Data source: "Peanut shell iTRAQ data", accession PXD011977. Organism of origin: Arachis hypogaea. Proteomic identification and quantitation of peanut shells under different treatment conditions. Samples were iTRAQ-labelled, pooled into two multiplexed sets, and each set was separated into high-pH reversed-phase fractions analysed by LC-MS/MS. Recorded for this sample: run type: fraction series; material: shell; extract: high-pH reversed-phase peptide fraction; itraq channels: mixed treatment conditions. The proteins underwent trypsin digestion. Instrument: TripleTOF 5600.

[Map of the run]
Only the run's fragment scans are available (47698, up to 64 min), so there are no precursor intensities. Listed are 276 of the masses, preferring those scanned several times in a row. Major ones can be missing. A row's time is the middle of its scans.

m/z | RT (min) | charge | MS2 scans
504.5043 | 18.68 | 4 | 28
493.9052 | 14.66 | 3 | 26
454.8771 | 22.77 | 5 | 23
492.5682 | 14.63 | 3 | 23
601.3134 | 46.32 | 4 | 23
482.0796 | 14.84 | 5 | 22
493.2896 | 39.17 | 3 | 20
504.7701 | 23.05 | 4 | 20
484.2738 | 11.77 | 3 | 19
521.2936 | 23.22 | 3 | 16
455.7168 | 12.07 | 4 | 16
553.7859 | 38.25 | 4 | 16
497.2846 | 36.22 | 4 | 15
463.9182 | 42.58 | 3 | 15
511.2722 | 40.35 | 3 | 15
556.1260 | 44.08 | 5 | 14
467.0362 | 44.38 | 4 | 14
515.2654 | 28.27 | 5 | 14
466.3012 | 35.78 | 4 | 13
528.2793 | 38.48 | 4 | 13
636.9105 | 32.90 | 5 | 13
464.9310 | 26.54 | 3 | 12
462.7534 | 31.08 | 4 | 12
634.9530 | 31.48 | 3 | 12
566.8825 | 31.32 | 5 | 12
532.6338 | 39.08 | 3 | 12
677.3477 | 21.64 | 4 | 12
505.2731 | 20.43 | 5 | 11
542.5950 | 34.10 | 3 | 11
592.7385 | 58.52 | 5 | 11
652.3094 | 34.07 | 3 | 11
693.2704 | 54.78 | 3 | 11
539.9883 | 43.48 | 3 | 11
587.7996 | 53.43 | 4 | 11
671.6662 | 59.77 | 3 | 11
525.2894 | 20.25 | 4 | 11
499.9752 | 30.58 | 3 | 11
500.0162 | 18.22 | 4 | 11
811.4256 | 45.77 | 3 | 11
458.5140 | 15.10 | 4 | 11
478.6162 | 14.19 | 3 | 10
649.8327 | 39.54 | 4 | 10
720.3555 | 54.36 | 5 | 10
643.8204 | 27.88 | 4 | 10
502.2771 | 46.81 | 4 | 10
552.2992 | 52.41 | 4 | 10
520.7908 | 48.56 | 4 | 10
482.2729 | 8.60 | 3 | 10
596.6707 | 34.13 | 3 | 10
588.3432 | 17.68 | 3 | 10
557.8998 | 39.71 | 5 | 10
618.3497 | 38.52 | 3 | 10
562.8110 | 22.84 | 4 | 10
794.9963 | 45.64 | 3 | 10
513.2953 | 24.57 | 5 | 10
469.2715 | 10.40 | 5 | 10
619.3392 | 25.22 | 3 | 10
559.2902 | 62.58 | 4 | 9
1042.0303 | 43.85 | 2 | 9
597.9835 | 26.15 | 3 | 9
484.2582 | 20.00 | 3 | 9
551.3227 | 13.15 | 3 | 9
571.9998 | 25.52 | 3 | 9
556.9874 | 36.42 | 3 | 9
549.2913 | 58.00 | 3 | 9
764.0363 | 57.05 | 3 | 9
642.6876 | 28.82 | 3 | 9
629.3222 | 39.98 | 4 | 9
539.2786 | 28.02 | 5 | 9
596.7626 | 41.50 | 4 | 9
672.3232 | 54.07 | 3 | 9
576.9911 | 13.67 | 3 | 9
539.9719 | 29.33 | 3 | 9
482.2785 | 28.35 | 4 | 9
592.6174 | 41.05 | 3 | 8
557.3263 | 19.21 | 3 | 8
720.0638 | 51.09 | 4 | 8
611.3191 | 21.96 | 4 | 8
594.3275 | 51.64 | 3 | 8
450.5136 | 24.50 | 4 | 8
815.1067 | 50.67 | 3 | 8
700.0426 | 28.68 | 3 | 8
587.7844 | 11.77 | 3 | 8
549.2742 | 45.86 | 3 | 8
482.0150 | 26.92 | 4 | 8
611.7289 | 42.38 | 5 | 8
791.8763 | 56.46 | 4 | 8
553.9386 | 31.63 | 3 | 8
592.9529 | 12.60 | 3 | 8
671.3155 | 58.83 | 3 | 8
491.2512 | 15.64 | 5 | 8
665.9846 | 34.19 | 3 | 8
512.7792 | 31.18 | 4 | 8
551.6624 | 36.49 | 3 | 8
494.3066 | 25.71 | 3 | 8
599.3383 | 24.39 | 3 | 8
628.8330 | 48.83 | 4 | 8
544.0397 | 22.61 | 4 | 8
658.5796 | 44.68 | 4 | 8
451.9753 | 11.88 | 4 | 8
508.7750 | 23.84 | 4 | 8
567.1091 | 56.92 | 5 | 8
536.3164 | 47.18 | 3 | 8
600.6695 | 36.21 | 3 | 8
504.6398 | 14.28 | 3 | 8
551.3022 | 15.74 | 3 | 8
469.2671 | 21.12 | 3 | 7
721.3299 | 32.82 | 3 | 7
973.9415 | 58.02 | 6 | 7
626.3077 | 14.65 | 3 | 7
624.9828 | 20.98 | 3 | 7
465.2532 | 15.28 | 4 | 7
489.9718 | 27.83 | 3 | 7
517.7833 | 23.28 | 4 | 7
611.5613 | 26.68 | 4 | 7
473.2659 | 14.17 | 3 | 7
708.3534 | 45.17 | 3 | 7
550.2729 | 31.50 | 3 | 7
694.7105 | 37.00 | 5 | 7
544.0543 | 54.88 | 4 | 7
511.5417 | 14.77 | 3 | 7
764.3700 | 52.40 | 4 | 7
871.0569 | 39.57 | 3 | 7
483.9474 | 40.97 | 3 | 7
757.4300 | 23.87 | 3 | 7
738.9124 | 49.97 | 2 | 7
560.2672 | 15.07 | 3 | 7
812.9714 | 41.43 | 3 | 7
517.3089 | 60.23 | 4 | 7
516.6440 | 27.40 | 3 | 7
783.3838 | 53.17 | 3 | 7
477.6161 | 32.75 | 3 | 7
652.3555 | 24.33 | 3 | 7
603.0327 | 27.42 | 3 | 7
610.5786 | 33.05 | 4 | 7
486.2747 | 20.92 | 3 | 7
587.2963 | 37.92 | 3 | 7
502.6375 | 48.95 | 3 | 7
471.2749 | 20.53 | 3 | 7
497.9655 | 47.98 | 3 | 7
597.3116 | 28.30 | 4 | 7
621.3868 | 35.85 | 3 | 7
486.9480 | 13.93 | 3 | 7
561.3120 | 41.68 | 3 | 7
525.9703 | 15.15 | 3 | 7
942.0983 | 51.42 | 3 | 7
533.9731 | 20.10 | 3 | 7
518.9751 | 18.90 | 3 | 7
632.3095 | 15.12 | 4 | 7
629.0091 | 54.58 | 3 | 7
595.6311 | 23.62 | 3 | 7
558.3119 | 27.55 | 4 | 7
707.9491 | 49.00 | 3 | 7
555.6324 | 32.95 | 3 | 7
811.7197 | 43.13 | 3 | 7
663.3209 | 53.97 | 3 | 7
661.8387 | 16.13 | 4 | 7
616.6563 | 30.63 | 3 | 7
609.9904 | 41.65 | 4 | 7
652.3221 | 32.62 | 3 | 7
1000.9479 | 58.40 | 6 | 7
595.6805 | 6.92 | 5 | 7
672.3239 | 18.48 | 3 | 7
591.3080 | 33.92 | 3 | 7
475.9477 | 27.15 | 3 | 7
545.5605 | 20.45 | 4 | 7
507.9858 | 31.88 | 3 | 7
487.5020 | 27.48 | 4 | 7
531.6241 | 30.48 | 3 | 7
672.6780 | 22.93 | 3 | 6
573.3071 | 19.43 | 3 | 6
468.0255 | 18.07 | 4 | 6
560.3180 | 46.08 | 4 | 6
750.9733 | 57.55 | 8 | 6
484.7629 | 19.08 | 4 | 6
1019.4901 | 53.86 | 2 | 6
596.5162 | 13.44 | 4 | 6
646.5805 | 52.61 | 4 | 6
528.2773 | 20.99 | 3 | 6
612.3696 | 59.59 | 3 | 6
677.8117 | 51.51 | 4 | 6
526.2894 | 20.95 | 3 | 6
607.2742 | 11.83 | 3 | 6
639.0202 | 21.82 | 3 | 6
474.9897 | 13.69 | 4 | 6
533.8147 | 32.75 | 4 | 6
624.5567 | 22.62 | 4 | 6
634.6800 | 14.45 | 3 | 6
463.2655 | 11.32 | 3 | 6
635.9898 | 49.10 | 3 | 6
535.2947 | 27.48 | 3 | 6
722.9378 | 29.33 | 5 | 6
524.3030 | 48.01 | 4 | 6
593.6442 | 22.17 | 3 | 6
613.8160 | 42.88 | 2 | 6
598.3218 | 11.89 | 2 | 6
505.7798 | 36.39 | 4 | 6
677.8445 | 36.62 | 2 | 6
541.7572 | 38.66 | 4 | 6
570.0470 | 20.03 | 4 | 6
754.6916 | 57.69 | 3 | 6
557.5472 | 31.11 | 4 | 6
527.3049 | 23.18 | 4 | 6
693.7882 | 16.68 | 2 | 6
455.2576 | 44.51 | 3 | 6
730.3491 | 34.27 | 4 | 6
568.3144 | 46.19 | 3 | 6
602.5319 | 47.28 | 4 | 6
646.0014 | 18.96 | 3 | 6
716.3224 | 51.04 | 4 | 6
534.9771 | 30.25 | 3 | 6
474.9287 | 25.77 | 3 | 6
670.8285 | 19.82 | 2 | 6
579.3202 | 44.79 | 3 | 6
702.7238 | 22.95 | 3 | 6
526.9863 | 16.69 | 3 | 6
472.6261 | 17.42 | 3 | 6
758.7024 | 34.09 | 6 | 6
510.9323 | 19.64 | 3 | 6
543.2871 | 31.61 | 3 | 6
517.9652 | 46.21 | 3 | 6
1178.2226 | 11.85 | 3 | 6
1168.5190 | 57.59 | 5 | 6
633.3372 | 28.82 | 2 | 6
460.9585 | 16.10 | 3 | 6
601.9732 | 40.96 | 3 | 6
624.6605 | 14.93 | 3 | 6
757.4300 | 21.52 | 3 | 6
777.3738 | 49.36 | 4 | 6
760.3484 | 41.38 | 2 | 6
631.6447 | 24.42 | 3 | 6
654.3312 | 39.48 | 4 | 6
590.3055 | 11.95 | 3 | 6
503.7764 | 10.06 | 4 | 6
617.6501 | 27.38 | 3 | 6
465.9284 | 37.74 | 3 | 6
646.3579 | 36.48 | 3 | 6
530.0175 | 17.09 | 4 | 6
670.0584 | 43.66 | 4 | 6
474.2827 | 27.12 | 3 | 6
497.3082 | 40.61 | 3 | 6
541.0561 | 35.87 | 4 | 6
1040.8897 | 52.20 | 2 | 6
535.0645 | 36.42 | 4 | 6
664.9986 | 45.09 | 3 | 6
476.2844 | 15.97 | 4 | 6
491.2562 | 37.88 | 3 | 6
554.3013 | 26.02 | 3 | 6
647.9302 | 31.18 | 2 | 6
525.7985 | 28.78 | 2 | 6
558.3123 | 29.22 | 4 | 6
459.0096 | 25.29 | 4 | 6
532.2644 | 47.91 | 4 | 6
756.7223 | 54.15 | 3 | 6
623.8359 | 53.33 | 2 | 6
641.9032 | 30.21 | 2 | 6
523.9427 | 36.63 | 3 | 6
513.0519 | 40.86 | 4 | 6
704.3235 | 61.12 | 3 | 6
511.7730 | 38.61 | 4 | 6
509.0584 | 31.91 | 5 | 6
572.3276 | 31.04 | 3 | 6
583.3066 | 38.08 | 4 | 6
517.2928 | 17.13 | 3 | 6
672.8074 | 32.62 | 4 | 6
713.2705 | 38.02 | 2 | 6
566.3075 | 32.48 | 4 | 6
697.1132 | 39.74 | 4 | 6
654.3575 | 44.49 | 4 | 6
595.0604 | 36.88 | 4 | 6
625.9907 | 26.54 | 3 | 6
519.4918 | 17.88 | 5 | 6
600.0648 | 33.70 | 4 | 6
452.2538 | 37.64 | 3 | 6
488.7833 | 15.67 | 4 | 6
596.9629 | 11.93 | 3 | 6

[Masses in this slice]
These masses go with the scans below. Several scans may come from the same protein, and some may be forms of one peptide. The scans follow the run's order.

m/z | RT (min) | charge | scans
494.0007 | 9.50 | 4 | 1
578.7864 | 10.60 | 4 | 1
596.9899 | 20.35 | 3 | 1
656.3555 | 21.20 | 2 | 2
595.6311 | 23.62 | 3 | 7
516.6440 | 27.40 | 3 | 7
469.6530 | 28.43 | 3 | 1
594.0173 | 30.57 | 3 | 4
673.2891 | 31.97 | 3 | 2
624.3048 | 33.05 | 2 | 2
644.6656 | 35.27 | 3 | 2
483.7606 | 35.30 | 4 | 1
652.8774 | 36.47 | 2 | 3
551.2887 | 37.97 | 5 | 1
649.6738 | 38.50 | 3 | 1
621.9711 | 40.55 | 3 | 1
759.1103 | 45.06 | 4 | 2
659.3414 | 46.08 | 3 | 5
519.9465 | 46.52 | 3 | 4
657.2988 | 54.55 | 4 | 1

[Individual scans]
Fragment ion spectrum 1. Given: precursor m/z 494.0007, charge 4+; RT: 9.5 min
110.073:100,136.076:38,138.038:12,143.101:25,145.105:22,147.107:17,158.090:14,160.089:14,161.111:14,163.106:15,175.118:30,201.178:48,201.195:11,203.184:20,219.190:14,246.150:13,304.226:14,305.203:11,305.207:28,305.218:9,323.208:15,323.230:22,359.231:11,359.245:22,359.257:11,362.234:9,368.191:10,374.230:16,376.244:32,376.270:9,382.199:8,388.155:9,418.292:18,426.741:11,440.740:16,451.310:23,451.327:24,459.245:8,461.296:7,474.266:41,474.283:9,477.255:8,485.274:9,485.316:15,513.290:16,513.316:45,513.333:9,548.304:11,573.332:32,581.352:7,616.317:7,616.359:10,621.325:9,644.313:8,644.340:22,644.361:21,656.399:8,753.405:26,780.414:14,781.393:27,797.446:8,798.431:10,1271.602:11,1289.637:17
Putative peptide: [+304.2054]-AHMHVYNDQVDLAR
How sure: 99%
Other contenders: none
Fragment annotation:
175.118 y1
246.150 y2
359.245 y3
474.266 y4
573.332 y5
376.244 b1
513.316 b2
644.340 b3
781.393 b4
440.740 b5²⁺
158.090 y1-NH3
798.431 y7-H2O
382.199 b4-H2O²⁺
485.316 a2
616.359 a3
753.405 a4
110.073 immonium H
136.076 immonium Y
305.207 whole tag

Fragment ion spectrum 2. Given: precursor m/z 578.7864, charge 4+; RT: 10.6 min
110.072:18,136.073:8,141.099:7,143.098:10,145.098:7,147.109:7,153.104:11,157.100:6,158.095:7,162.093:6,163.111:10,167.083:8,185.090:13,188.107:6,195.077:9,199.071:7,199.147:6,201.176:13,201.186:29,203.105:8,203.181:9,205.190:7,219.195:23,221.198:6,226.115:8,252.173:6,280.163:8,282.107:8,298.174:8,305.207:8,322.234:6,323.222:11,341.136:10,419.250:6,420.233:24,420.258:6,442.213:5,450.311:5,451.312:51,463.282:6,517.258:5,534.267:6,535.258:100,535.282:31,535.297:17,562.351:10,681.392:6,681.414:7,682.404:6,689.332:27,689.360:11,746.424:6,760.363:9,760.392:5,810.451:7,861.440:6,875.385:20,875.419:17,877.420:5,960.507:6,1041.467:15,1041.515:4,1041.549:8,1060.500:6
Putative peptide: [+304.2054]-DDPGADPSIVSGSETEK[+304.2054]
How sure: 99%
Other contenders: none
Fragment annotation:
451.312 y1
681.414 y3
810.451 y4
1041.549 y7
420.233 b1
535.258 b2
689.332 b4
760.392 b5
875.419 b6
562.351 y2-H2O
517.258 b2-H2O
1041.467 b8-H2O
226.115 internal PGA
280.163 internal PSI-H2O
298.174 internal PSI
305.207 whole tag

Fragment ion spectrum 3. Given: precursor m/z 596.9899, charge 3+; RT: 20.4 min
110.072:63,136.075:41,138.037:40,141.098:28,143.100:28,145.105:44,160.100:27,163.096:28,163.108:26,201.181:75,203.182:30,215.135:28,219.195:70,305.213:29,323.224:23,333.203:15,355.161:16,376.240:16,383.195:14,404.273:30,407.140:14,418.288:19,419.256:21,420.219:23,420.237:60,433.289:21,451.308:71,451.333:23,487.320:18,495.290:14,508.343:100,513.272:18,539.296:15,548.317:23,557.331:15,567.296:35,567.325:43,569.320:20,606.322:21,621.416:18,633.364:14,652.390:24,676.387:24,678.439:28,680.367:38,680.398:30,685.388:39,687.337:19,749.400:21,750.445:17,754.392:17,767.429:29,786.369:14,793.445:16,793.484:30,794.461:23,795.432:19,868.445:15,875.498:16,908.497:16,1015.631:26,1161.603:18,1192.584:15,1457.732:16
Putative peptide: [+304.2054]-DFLSTQN[+0.9840]GIGK[+304.2054]
How sure: 95%
Other contenders: none
Fragment annotation:
451.308 y1
508.343 y2
621.416 y3
678.439 y4
793.484 y5
685.388 y10²⁺
420.237 b1
567.296 b2
680.398 b3
767.429 b4
868.445 b5
676.387 y10-H2O²⁺
749.400 b4-H2O
539.296 a2
652.390 a3
305.213 whole tag

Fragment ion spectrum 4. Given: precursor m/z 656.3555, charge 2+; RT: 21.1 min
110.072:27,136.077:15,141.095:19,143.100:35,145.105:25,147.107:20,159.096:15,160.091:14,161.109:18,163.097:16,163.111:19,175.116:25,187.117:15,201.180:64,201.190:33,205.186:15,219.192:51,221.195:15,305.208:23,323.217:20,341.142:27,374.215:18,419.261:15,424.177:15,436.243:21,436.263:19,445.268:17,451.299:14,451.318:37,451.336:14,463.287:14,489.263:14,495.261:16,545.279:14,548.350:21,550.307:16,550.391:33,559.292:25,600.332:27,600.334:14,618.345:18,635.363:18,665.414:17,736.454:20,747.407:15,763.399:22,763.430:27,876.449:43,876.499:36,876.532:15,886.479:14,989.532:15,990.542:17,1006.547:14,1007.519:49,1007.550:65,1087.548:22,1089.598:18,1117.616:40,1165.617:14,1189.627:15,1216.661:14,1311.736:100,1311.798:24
Putative peptide: [+304.2054]-MLVTTVGMR
How sure: 85%
Other contenders: none
Fragment annotation:
175.116 y1
763.399 y7
876.499 y8
436.243 b1
545.279 y5-H2O
1311.736 precursor
305.208 whole tag

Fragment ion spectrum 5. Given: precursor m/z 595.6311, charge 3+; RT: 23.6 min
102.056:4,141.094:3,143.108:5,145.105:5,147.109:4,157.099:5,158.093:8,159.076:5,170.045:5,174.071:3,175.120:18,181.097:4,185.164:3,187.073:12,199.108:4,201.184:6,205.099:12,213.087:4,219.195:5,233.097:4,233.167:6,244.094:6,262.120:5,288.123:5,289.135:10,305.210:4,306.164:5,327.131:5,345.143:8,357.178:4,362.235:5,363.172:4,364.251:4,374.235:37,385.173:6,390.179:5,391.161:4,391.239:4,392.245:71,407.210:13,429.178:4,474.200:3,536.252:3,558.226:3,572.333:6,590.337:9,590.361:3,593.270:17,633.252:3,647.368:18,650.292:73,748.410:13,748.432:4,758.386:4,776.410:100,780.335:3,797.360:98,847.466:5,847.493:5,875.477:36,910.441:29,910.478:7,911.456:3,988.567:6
Putative peptide: [+304.2054]-SPTGEVIFGGETMR
How sure: 99%
Other contenders: none
Fragment annotation:
175.120 y1
306.164 y2
407.210 y3
536.252 y4
593.270 y5
650.292 y6
797.360 y7
910.441 y8
392.245 b1
590.337 b3
647.368 b4
776.410 b5
875.477 b6
988.567 b7
158.093 y1-NH3
289.135 y2-NH3
390.179 y3-NH3
780.335 y7-NH3
572.333 b3-H2O
758.386 b5-H2O
364.251 a1
748.410 a5
847.493 a6
159.076 internal TG
181.097 internal PT-H2O
187.073 internal GE
199.108 internal PT
205.099 internal FG
233.097 internal TM
244.094 internal GGE
262.120 internal FGG
288.123 internal TGE
345.143 internal GGET
385.173 internal PTGE
391.161 internal FGGE
102.056 immonium E
305.210 whole tag
911.456 y8 isotope

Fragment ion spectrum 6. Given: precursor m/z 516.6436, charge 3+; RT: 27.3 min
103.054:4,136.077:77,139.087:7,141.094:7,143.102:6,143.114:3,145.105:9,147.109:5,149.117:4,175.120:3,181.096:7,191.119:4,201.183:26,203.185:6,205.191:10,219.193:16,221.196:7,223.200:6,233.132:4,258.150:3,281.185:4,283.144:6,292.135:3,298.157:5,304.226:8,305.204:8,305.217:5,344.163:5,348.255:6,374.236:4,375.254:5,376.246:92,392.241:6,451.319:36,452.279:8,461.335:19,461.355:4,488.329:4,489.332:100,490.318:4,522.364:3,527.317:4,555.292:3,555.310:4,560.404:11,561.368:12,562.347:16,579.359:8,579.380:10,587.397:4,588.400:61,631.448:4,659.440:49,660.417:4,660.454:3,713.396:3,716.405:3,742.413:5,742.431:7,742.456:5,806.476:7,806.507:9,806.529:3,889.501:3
Putative peptide: [+304.2054]-ALVAFYQK[+304.2054]
How sure: 99%
Other contenders: none
Fragment annotation:
451.319 y1
579.380 y2
742.431 y3
889.501 y4
376.246 b1
489.332 b2
588.400 b3
659.440 b4
806.507 b5
561.368 y2-H2O
562.347 y2-NH3
348.255 a1
461.335 a2
560.404 a3
631.448 a4
136.077 immonium Y
305.217 whole tag
660.454 b4 isotope

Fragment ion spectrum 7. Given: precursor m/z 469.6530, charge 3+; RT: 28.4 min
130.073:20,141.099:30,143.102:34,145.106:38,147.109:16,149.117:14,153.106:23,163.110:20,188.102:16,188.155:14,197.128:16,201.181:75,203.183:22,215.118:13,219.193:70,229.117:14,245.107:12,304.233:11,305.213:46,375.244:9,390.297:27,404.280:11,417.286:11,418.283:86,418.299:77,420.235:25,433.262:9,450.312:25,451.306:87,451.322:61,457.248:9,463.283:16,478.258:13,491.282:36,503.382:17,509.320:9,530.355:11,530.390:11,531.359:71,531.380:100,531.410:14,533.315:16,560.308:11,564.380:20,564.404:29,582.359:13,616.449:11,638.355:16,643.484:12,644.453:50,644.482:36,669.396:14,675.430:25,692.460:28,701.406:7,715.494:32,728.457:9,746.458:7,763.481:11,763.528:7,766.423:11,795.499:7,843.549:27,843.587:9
Putative peptide: [+304.2054]-LLIAQIK[+304.2054]
How sure: 99%
Other contenders: none
Fragment annotation:
451.322 y1
564.404 y2
692.460 y3
763.481 y4
418.299 b1
531.380 b2
644.453 b3
715.494 b4
843.549 b5
675.430 y3-NH3
746.458 y4-NH3
390.297 a1
503.382 a2
616.449 a3
305.213 whole tag

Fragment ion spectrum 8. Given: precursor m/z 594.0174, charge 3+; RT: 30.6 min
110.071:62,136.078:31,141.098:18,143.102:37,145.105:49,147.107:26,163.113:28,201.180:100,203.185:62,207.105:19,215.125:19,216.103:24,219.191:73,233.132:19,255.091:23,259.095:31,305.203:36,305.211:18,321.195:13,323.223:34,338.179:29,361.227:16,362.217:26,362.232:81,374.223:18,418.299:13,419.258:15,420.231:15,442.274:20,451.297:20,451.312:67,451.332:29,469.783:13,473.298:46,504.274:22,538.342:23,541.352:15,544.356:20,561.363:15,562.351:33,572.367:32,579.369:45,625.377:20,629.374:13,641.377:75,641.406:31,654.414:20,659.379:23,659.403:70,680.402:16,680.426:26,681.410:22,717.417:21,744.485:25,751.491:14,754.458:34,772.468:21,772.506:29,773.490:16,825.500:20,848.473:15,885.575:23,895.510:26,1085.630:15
Putative peptide: [+304.2054]-GPLSLLSQTQK[+304.2054]
How sure: 99%
Other contenders: none
Fragment annotation:
451.312 y1
579.369 y2
680.426 y3
895.510 y5
561.363 y7²⁺
362.232 b1
572.367 b3
659.403 b4
772.506 b5
885.575 b6
562.351 y2-NH3
641.406 b4-H2O
754.458 b5-H2O
544.356 a3
744.485 a5
305.211 whole tag

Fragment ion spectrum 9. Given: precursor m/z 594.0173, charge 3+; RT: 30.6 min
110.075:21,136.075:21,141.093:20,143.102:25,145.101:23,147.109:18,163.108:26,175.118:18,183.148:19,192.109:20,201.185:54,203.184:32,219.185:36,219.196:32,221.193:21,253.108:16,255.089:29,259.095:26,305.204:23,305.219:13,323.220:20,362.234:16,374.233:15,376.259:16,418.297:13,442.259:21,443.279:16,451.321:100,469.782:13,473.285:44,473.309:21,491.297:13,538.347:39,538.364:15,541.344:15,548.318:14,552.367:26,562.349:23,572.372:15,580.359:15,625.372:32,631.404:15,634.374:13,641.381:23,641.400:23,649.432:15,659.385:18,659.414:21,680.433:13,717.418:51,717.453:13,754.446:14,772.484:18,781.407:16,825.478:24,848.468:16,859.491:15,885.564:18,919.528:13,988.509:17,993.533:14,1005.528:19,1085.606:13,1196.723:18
The same precursor as scan 8 and at about the same time. Shared peaks include that scan's b1, b3, b4, b6, y1 and y3.
Putative peptide: [+304.2054]-GPLSLLSQTQK[+304.2054]
How sure: 99%
Other contenders: none
Fragment annotation:
451.321 y1
680.433 y3
362.234 b1
572.372 b3
659.414 b4
772.484 b5
885.564 b6
562.349 y2-NH3
641.400 b4-H2O
631.404 a4
305.219 whole tag

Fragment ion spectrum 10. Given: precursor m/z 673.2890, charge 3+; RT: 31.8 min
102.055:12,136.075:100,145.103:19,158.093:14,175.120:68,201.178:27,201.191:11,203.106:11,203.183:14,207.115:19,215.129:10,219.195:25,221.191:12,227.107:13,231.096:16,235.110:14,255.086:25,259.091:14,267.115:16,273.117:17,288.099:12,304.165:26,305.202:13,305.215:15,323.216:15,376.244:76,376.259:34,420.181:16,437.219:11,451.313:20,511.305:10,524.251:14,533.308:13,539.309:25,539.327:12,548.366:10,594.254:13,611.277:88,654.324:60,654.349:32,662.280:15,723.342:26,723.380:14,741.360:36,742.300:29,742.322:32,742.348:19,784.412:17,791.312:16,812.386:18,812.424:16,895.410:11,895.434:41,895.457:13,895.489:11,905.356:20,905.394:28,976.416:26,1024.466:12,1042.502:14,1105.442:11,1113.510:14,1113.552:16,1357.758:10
Putative peptide: [+304.2054]-AYDSATEAYMSSFDR
How sure: 99%
Other contenders: none
Fragment annotation:
175.120 y1
437.219 y3
524.251 y4
611.277 y5
742.322 y6
905.394 y7
976.416 y8
1105.442 y9
376.244 b1
539.309 b2
654.349 b3
741.360 b4
812.424 b5
1042.502 b7
1113.552 b8
158.093 y1-NH3
273.117 y2-NH3
420.181 y3-NH3
594.254 y5-NH3
723.380 b4-H2O
895.457 b6-H2O
1024.466 b7-H2O
511.305 a2
784.412 a5
203.106 internal TE-CO
207.115 internal AY-CO
231.096 internal TE
235.110 internal AY
102.055 immonium E
136.075 immonium Y
305.215 whole tag

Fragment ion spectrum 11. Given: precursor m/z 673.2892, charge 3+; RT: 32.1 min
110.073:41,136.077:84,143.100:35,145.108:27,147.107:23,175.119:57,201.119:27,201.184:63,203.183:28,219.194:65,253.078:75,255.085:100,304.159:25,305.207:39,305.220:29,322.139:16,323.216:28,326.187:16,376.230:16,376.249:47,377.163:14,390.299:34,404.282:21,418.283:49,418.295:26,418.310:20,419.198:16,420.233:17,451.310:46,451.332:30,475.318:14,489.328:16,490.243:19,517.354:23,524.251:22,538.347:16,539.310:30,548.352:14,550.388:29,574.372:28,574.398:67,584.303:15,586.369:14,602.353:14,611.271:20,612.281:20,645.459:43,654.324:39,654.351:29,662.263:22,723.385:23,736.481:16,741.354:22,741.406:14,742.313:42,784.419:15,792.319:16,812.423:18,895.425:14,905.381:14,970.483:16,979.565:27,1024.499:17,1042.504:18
Same precursor as scan 10 and at about the same time. Shared peaks include scan 10's b4, b5, b7, y1, y4, y5, y6 and y7.
Putative peptide: [+304.2054]-AYDSATEAYMSSFDR
How sure: 99%
Other contenders: none
Fragment annotation:
175.119 y1
524.251 y4
611.271 y5
742.313 y6
905.381 y7
376.249 b1
539.310 b2
654.351 b3
741.354 b4
812.423 b5
1042.504 b7
419.198 y3-H2O
723.385 b4-H2O
895.425 b6-H2O
1024.499 b7-H2O
784.419 a5
322.139 internal SSF
136.077 immonium Y
305.207 whole tag

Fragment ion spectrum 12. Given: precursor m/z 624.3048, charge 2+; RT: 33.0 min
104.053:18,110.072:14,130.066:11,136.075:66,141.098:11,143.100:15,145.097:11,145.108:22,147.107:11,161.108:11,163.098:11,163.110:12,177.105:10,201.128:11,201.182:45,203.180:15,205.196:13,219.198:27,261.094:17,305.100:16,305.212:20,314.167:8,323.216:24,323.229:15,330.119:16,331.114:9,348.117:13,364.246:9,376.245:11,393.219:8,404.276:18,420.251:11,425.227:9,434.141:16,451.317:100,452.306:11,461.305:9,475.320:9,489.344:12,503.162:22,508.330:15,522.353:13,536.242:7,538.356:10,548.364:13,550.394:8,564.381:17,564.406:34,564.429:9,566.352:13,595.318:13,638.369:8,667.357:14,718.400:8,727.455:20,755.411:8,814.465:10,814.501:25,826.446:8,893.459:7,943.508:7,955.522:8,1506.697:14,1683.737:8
Putative peptide: [+42.0106]-MMESYLK[+304.2054]
How sure: 99%
Other contenders: none
Fragment annotation:
451.317 y1
564.406 y2
727.455 y3
814.501 y4
943.508 y5
305.100 b2
434.141 b3
503.162 b4-H2O
348.117 internal MES
104.053 immonium M
136.075 immonium Y
305.212 whole tag

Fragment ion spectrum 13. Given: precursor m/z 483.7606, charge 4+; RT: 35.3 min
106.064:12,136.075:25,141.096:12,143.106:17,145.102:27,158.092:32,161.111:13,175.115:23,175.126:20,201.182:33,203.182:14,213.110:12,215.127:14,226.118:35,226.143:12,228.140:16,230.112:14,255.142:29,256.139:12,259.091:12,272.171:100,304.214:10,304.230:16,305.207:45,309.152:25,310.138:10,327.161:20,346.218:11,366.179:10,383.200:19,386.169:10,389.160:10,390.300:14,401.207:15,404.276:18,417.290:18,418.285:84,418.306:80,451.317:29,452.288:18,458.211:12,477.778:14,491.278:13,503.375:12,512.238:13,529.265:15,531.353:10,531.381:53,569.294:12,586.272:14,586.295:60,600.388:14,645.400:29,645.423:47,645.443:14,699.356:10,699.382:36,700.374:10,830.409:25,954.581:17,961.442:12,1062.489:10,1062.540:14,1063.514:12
Putative peptide: [+304.2054]-LINPQTMMLGQEPR
How sure: 99%
Other contenders: none
Fragment annotation:
175.115 y1
272.171 y2
401.207 y3
529.265 y4
586.295 y5
699.382 y6
830.409 y7
961.442 y8
1062.489 y9
418.306 b1
531.381 b2
645.423 b3
158.092 y1-NH3
255.142 y2-NH3
383.200 y3-H2O
512.238 y4-NH3
256.139 y4-H2O²⁺
954.581 b6-NH3
390.300 a1
503.375 a2
226.118 internal PQ
230.112 internal QT
309.152 internal PQT-H2O
327.161 internal PQT
305.207 whole tag
700.374 y6 isotope

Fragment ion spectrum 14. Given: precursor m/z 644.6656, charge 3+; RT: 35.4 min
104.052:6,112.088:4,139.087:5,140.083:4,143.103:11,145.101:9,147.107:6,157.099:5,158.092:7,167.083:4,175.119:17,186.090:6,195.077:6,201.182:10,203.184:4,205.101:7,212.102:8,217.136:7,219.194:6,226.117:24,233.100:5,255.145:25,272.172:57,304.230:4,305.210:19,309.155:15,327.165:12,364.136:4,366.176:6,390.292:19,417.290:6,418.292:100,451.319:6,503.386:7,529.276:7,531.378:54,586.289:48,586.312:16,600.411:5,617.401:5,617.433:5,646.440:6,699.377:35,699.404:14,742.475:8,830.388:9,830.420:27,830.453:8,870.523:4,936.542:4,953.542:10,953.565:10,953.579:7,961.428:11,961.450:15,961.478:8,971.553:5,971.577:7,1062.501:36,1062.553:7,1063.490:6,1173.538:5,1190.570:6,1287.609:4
Same neutral mass as scan 13, in a different charge state and at about the same time. Recurring here: scan 13's y1, y2, y4, y5, y6, y7, y8 and y9.
Putative peptide: [+304.2054]-LINPQTMMLGQEPR
How sure: 99%
Other contenders: none
Fragment annotation:
175.119 y1
272.172 y2
529.276 y4
586.289 y5
699.377 y6
830.420 y7
961.450 y8
1062.501 y9
1190.570 y10
1287.609 y11
418.292 b1
531.378 b2
742.475 b4
870.523 b5
971.577 b6
158.092 y1-NH3
255.145 y2-NH3
1173.538 y10-NH3
953.565 b6-H2O
390.292 a1
503.386 a2
617.433 a3
186.090 internal GQ
212.102 internal NP
226.117 internal PQ
309.155 internal PQT-H2O
327.165 internal PQT
364.136 internal TMM
104.052 immonium M
112.088 immonium R-NH3
305.210 whole tag
1063.490 y9 isotope

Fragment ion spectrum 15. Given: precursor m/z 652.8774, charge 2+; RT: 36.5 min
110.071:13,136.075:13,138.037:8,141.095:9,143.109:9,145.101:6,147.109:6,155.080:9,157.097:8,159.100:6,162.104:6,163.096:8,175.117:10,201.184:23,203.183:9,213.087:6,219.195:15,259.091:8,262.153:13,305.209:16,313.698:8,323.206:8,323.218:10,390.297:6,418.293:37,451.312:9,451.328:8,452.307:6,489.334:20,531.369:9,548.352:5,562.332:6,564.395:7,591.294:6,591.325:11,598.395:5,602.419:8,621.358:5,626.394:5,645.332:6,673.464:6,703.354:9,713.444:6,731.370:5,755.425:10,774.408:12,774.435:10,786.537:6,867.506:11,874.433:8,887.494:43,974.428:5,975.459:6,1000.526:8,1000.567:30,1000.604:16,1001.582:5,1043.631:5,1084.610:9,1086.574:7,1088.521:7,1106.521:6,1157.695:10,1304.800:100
Putative peptide: [+304.2054]-LLAALQESR
How sure: 99%
Other contenders: none
Fragment annotation:
175.117 y1
262.153 y2
703.354 y6
774.408 y7
887.494 y8
418.293 b1
531.369 b2
602.419 b3
673.464 b4
786.537 b5
1043.631 b7
390.297 a1
305.209 whole tag

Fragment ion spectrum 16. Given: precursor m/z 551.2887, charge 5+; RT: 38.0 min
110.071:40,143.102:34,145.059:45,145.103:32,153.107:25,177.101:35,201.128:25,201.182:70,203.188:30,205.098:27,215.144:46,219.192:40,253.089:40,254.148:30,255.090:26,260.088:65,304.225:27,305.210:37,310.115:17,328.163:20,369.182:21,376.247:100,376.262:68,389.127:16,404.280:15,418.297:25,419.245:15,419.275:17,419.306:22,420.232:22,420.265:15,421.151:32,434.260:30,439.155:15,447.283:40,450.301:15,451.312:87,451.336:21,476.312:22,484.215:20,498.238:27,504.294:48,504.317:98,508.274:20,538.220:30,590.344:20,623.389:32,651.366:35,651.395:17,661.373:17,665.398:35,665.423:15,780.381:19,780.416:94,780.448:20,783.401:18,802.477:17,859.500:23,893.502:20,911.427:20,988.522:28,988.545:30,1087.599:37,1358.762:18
Putative peptide: [+304.2054]-AAGFEISGDELGTIVEGHDVK[+304.2054]
How sure: 99%
Other contenders: none
Fragment annotation:
451.312 y1
665.423 y3
802.477 y4
859.500 y5
988.545 y6
1087.599 y7
1358.762 y10
376.247 b1
447.283 b2
504.317 b3
651.366 b4
780.416 b5
893.502 b6
419.306 a2
476.312 a3
623.389 a4
260.088 internal SGD
310.115 internal GHD
389.127 internal SGDE
439.155 internal EGHD
110.071 immonium H
305.210 whole tag

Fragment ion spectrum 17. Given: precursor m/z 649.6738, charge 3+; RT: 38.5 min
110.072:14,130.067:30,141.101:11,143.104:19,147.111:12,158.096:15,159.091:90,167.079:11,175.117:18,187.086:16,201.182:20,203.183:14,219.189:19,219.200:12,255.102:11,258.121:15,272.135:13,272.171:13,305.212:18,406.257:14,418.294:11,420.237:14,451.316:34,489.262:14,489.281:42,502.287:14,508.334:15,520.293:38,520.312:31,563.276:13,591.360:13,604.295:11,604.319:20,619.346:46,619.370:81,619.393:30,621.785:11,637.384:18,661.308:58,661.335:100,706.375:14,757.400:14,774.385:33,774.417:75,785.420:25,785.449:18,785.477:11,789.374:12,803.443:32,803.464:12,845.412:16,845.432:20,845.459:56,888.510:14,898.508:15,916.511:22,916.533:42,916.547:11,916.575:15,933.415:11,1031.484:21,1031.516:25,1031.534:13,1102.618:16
Putative peptide: [+304.2054]-TNVPSIWAIGDVTNR
How sure: 99%
Other contenders: none
Fragment annotation:
175.117 y1
489.281 y4
604.295 y5
661.335 y6
774.417 y7
845.459 y8
1031.534 y9
406.257 b1
520.312 b2
619.370 b3
803.464 b5
916.547 b6
1102.618 b7
158.096 y1-NH3
272.135 y2-NH3
757.400 y7-NH3
502.287 b2-H2O
785.449 b5-H2O
898.508 b6-H2O
591.360 a3
258.121 internal WA
159.091 immonium W
305.212 whole tag

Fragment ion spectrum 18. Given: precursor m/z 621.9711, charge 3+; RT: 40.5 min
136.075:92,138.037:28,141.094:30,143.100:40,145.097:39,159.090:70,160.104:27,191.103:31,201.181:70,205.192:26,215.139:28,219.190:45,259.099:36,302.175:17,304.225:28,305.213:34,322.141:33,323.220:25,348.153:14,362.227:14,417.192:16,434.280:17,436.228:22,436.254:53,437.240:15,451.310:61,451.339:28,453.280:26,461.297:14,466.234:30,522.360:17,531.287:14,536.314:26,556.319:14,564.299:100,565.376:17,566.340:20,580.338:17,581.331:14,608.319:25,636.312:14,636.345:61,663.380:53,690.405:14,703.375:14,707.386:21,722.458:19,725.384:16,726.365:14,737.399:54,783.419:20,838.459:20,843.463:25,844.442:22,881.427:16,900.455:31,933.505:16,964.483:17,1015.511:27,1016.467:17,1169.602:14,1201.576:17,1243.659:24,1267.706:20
Putative peptide: [+304.2054]-MQVWDYTGLGYAR
How sure: 99%
Other contenders: none
Fragment annotation:
466.234 y4
636.345 y6
737.399 y7
900.455 y8
1015.511 y9
1201.576 y10
436.254 b1
564.299 b2
663.380 b3
964.483 b5
536.314 a2
322.141 internal YTG
136.075 immonium Y
159.090 immonium W
305.213 whole tag

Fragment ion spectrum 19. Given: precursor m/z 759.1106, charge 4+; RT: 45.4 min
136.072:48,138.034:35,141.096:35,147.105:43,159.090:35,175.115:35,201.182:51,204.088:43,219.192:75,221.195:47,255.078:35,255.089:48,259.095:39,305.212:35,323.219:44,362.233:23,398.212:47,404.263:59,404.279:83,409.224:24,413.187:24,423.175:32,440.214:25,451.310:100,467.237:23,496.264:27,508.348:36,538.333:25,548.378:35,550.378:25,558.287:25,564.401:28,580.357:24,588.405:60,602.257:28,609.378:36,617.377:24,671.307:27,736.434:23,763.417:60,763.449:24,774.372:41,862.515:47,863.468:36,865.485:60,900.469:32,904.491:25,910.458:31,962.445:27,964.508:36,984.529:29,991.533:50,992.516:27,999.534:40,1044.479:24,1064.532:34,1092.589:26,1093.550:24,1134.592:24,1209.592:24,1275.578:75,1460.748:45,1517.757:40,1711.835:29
Putative peptide: not identified

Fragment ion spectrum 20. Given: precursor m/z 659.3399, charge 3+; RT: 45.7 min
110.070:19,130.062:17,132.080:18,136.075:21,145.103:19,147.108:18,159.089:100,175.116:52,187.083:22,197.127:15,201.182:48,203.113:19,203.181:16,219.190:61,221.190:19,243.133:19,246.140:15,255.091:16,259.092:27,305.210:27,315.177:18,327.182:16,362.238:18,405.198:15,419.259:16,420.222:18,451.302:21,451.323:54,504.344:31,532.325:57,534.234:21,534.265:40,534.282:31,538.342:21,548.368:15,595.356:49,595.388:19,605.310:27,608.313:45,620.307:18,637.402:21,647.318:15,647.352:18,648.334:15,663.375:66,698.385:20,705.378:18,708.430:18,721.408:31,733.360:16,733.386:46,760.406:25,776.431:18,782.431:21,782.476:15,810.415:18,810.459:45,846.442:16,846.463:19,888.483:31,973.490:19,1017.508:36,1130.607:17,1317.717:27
Putative peptide: [+304.2054]-NN[+0.9840]AQILEQLLETER
How sure: 85%
Other contenders: [+304.2054]-N[+0.9840]NAQILEQLLETER, 10%
The peaks do not settle the modification site.
Fragment annotation for the leading candidate:
175.116 y1
405.198 y3
203.113 y3²⁺
534.265 y4
647.352 y5
760.406 y6
888.483 y7
1017.508 y8
1130.607 y9
419.259 b1
534.282 b2
605.310 b3
733.386 b4
846.463 b5
315.177 y5-H2O²⁺
705.378 a4
305.210 whole tag

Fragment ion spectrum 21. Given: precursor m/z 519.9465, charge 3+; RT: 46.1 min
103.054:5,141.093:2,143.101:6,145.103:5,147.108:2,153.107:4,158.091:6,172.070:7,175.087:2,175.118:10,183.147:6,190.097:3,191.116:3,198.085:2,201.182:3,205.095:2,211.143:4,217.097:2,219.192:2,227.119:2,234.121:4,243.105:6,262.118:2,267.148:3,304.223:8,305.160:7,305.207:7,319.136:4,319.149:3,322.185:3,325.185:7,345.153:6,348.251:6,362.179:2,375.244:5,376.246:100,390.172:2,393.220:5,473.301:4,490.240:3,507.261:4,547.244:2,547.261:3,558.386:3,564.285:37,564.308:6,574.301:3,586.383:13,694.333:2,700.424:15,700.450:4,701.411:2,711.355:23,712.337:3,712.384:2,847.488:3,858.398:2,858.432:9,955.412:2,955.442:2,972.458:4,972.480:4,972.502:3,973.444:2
Putative peptide: [+304.2054]-APLNFFGNAFR
How sure: 99%
Other contenders: none
Fragment annotation:
175.118 y1
322.185 y2
393.220 y3
507.261 y4
564.285 y5
711.355 y6
858.432 y7
972.458 y8
376.246 b1
473.301 b2
586.383 b3
700.424 b4
847.488 b5
158.091 y1-NH3
305.160 y2-NH3
490.240 y4-NH3
547.261 y5-NH3
694.333 y6-NH3
955.442 y8-NH3
348.251 a1
558.386 a3
172.070 internal GN
183.147 internal PL-CO
205.095 internal FG
211.143 internal PL
234.121 internal NF-CO
243.105 internal GNA
262.118 internal NF
319.136 internal FGN
325.185 internal PLN
390.172 internal FGNA
305.207 whole tag

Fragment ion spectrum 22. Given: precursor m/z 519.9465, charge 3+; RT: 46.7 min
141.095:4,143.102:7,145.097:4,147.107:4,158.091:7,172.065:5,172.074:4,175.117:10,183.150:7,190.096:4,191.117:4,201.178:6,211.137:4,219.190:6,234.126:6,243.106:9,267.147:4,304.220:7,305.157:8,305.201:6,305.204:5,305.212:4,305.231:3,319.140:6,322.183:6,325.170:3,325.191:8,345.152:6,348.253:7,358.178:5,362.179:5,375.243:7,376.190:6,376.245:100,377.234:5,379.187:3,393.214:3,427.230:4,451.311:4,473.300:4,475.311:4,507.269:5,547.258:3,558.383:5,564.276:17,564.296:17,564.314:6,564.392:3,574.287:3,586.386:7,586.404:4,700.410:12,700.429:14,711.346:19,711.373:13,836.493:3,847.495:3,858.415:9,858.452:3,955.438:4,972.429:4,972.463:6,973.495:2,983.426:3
The same precursor as scan 21. Recurring here: scan 21's y1, y2, y3, y4, y5, y6, y7 and y8.
Putative peptide: [+304.2054]-APLNFFGNAFR
How sure: 99%
Other contenders: none
Fragment annotation:
175.117 y1
322.183 y2
393.214 y3
507.269 y4
564.296 y5
711.346 y6
858.415 y7
972.463 y8
376.245 b1
473.300 b2
586.386 b3
700.429 b4
847.495 b5
158.091 y1-NH3
305.157 y2-NH3
376.190 y3-NH3
547.258 y5-NH3
955.438 y8-NH3
348.253 a1
558.383 a3
172.074 internal GN
243.106 internal GNA
319.140 internal FGN
305.212 whole tag

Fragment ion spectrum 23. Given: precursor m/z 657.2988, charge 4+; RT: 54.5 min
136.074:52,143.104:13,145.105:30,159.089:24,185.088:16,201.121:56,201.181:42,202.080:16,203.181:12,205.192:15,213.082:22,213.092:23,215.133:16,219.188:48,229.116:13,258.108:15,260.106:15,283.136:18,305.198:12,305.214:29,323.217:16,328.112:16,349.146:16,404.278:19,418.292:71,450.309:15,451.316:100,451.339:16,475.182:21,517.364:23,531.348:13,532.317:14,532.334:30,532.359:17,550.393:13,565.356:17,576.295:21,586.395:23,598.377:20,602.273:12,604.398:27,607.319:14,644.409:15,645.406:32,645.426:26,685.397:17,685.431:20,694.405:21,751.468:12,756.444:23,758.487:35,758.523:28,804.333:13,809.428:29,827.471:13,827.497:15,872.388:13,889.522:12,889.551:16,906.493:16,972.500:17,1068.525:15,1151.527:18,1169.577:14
Putative peptide: DITDPDFLESNFLFYDENK[+304.2054]
How sure: 90%
Other contenders: none
Fragment annotation:
451.316 y1
565.356 y2
694.405 y3
809.428 y4
972.500 y5
229.116 b2
804.333 b7
201.121 a2
328.112 internal DPD
349.146 internal SNF
475.182 internal DPDF
602.273 internal PDFLE
136.074 immonium Y
305.214 whole tag

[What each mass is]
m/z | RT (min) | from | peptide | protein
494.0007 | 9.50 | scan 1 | [+304.2054]-AHMHVYNDQVDLAR | Protein SLOW GREEN 1 (A0A445CJE1)
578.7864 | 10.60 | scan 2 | [+304.2054]-DDPGADPSIVSGSETEK[+304.2054] | Lon protease homolog, mitochondrial (A0A444XK44)
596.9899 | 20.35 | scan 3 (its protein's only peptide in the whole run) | [+304.2054]-DFLSTQN[+0.9840]GIGK[+304.2054] | ENT domain-containing protein (A0A445CEY9) (rests on one peptide)
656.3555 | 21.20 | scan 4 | [+304.2054]-MLVTTVGMR | Calcium-transporting ATPase (A0A444WU16)
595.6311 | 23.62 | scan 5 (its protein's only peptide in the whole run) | [+304.2054]-SPTGEVIFGGETMR | Photosystem II D2 protein (A0A6B9V8M8) (rests on one peptide)
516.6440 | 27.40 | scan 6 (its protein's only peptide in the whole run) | [+304.2054]-ALVAFYQK[+304.2054] | 40S ribosomal protein S16 (A0A444X3E3) (rests on one peptide)
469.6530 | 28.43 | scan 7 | [+304.2054]-LLIAQIK[+304.2054] | Protein SLOW GREEN 1 (A0A445CJE1)
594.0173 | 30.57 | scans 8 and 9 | [+304.2054]-GPLSLLSQTQK[+304.2054] | Peptidase A1 domain-containing protein (A0A445BZH4)
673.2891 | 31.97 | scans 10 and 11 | [+304.2054]-AYDSATEAYMSSFDR | GB1/RHD3-type G domain-containing protein (A0A445DQX3)
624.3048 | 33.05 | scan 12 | [+42.0106]-MMESYLK[+304.2054] | Calcium-transporting ATPase (A0A444WU16)
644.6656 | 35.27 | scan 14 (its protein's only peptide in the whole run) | [+304.2054]-LINPQTMMLGQEPR | MPN domain-containing protein (A0A445BC64) (rests on one peptide)
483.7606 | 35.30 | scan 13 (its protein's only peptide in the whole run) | [+304.2054]-LINPQTMMLGQEPR | MPN domain-containing protein (A0A445BC64) (rests on one peptide)
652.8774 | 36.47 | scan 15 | [+304.2054]-LLAALQESR | Lon protease homolog, mitochondrial (A0A444XK44)
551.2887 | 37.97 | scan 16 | [+304.2054]-AAGFEISGDELGTIVEGHDVK[+304.2054] | Calcium-transporting ATPase (A0A444WU16)
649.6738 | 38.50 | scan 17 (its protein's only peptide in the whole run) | [+304.2054]-TNVPSIWAIGDVTNR | a variant or close relative of Glutathione reductase (A0A445CYF4) (rests on one peptide)
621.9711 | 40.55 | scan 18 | [+304.2054]-MQVWDYTGLGYAR | COQ6
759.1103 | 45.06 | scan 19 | unknown | -
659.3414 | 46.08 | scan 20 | [+304.2054]-NN[+0.9840]AQILEQLLETER (site uncertain) | GB1/RHD3-type G domain-containing protein (A0A445DQX3)
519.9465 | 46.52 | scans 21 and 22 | [+304.2054]-APLNFFGNAFR | Tyrosinase copper-binding domain-containing protein (A0A445DRA1)
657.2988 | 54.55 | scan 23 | DITDPDFLESNFLFYDENK[+304.2054] | Tyrosinase copper-binding domain-containing protein (A0A445DRA1)

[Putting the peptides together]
- Scans 1 and 7: 2 peptides of Protein SLOW GREEN 1 (Ahy_A06g026085, A0A445CJE1). These scans cover residues 269-282 and 341-347 of its 434 residues.
- Scans 2 and 15: 2 peptides of Lon protease homolog, mitochondrial (Ahy_B09g096340, A0A444XK44). These scans cover residues 134-142 and 156-172 of its 995 residues.
- Scans 4, 12 and 16: 3 peptides of Calcium-transporting ATPase (Ahy_Scaffold1g106997, A0A444WU16). These scans cover residues 1-7, 94-114 and 319-327 of its 1017 residues.
- Scans 10, 11 and 20: 2 peptides of GB1/RHD3-type G domain-containing protein (Ahy_A03g011504, A0A445DQX3). These scans cover residues 354-368 and 892-905 of its 1060 residues.
- Scans 21, 22 and 23: 2 peptides of Tyrosinase copper-binding domain-containing protein (Ahy_A03g011634, A0A445DRA1). These scans cover residues 288-298 and 368-386 of its 571 residues.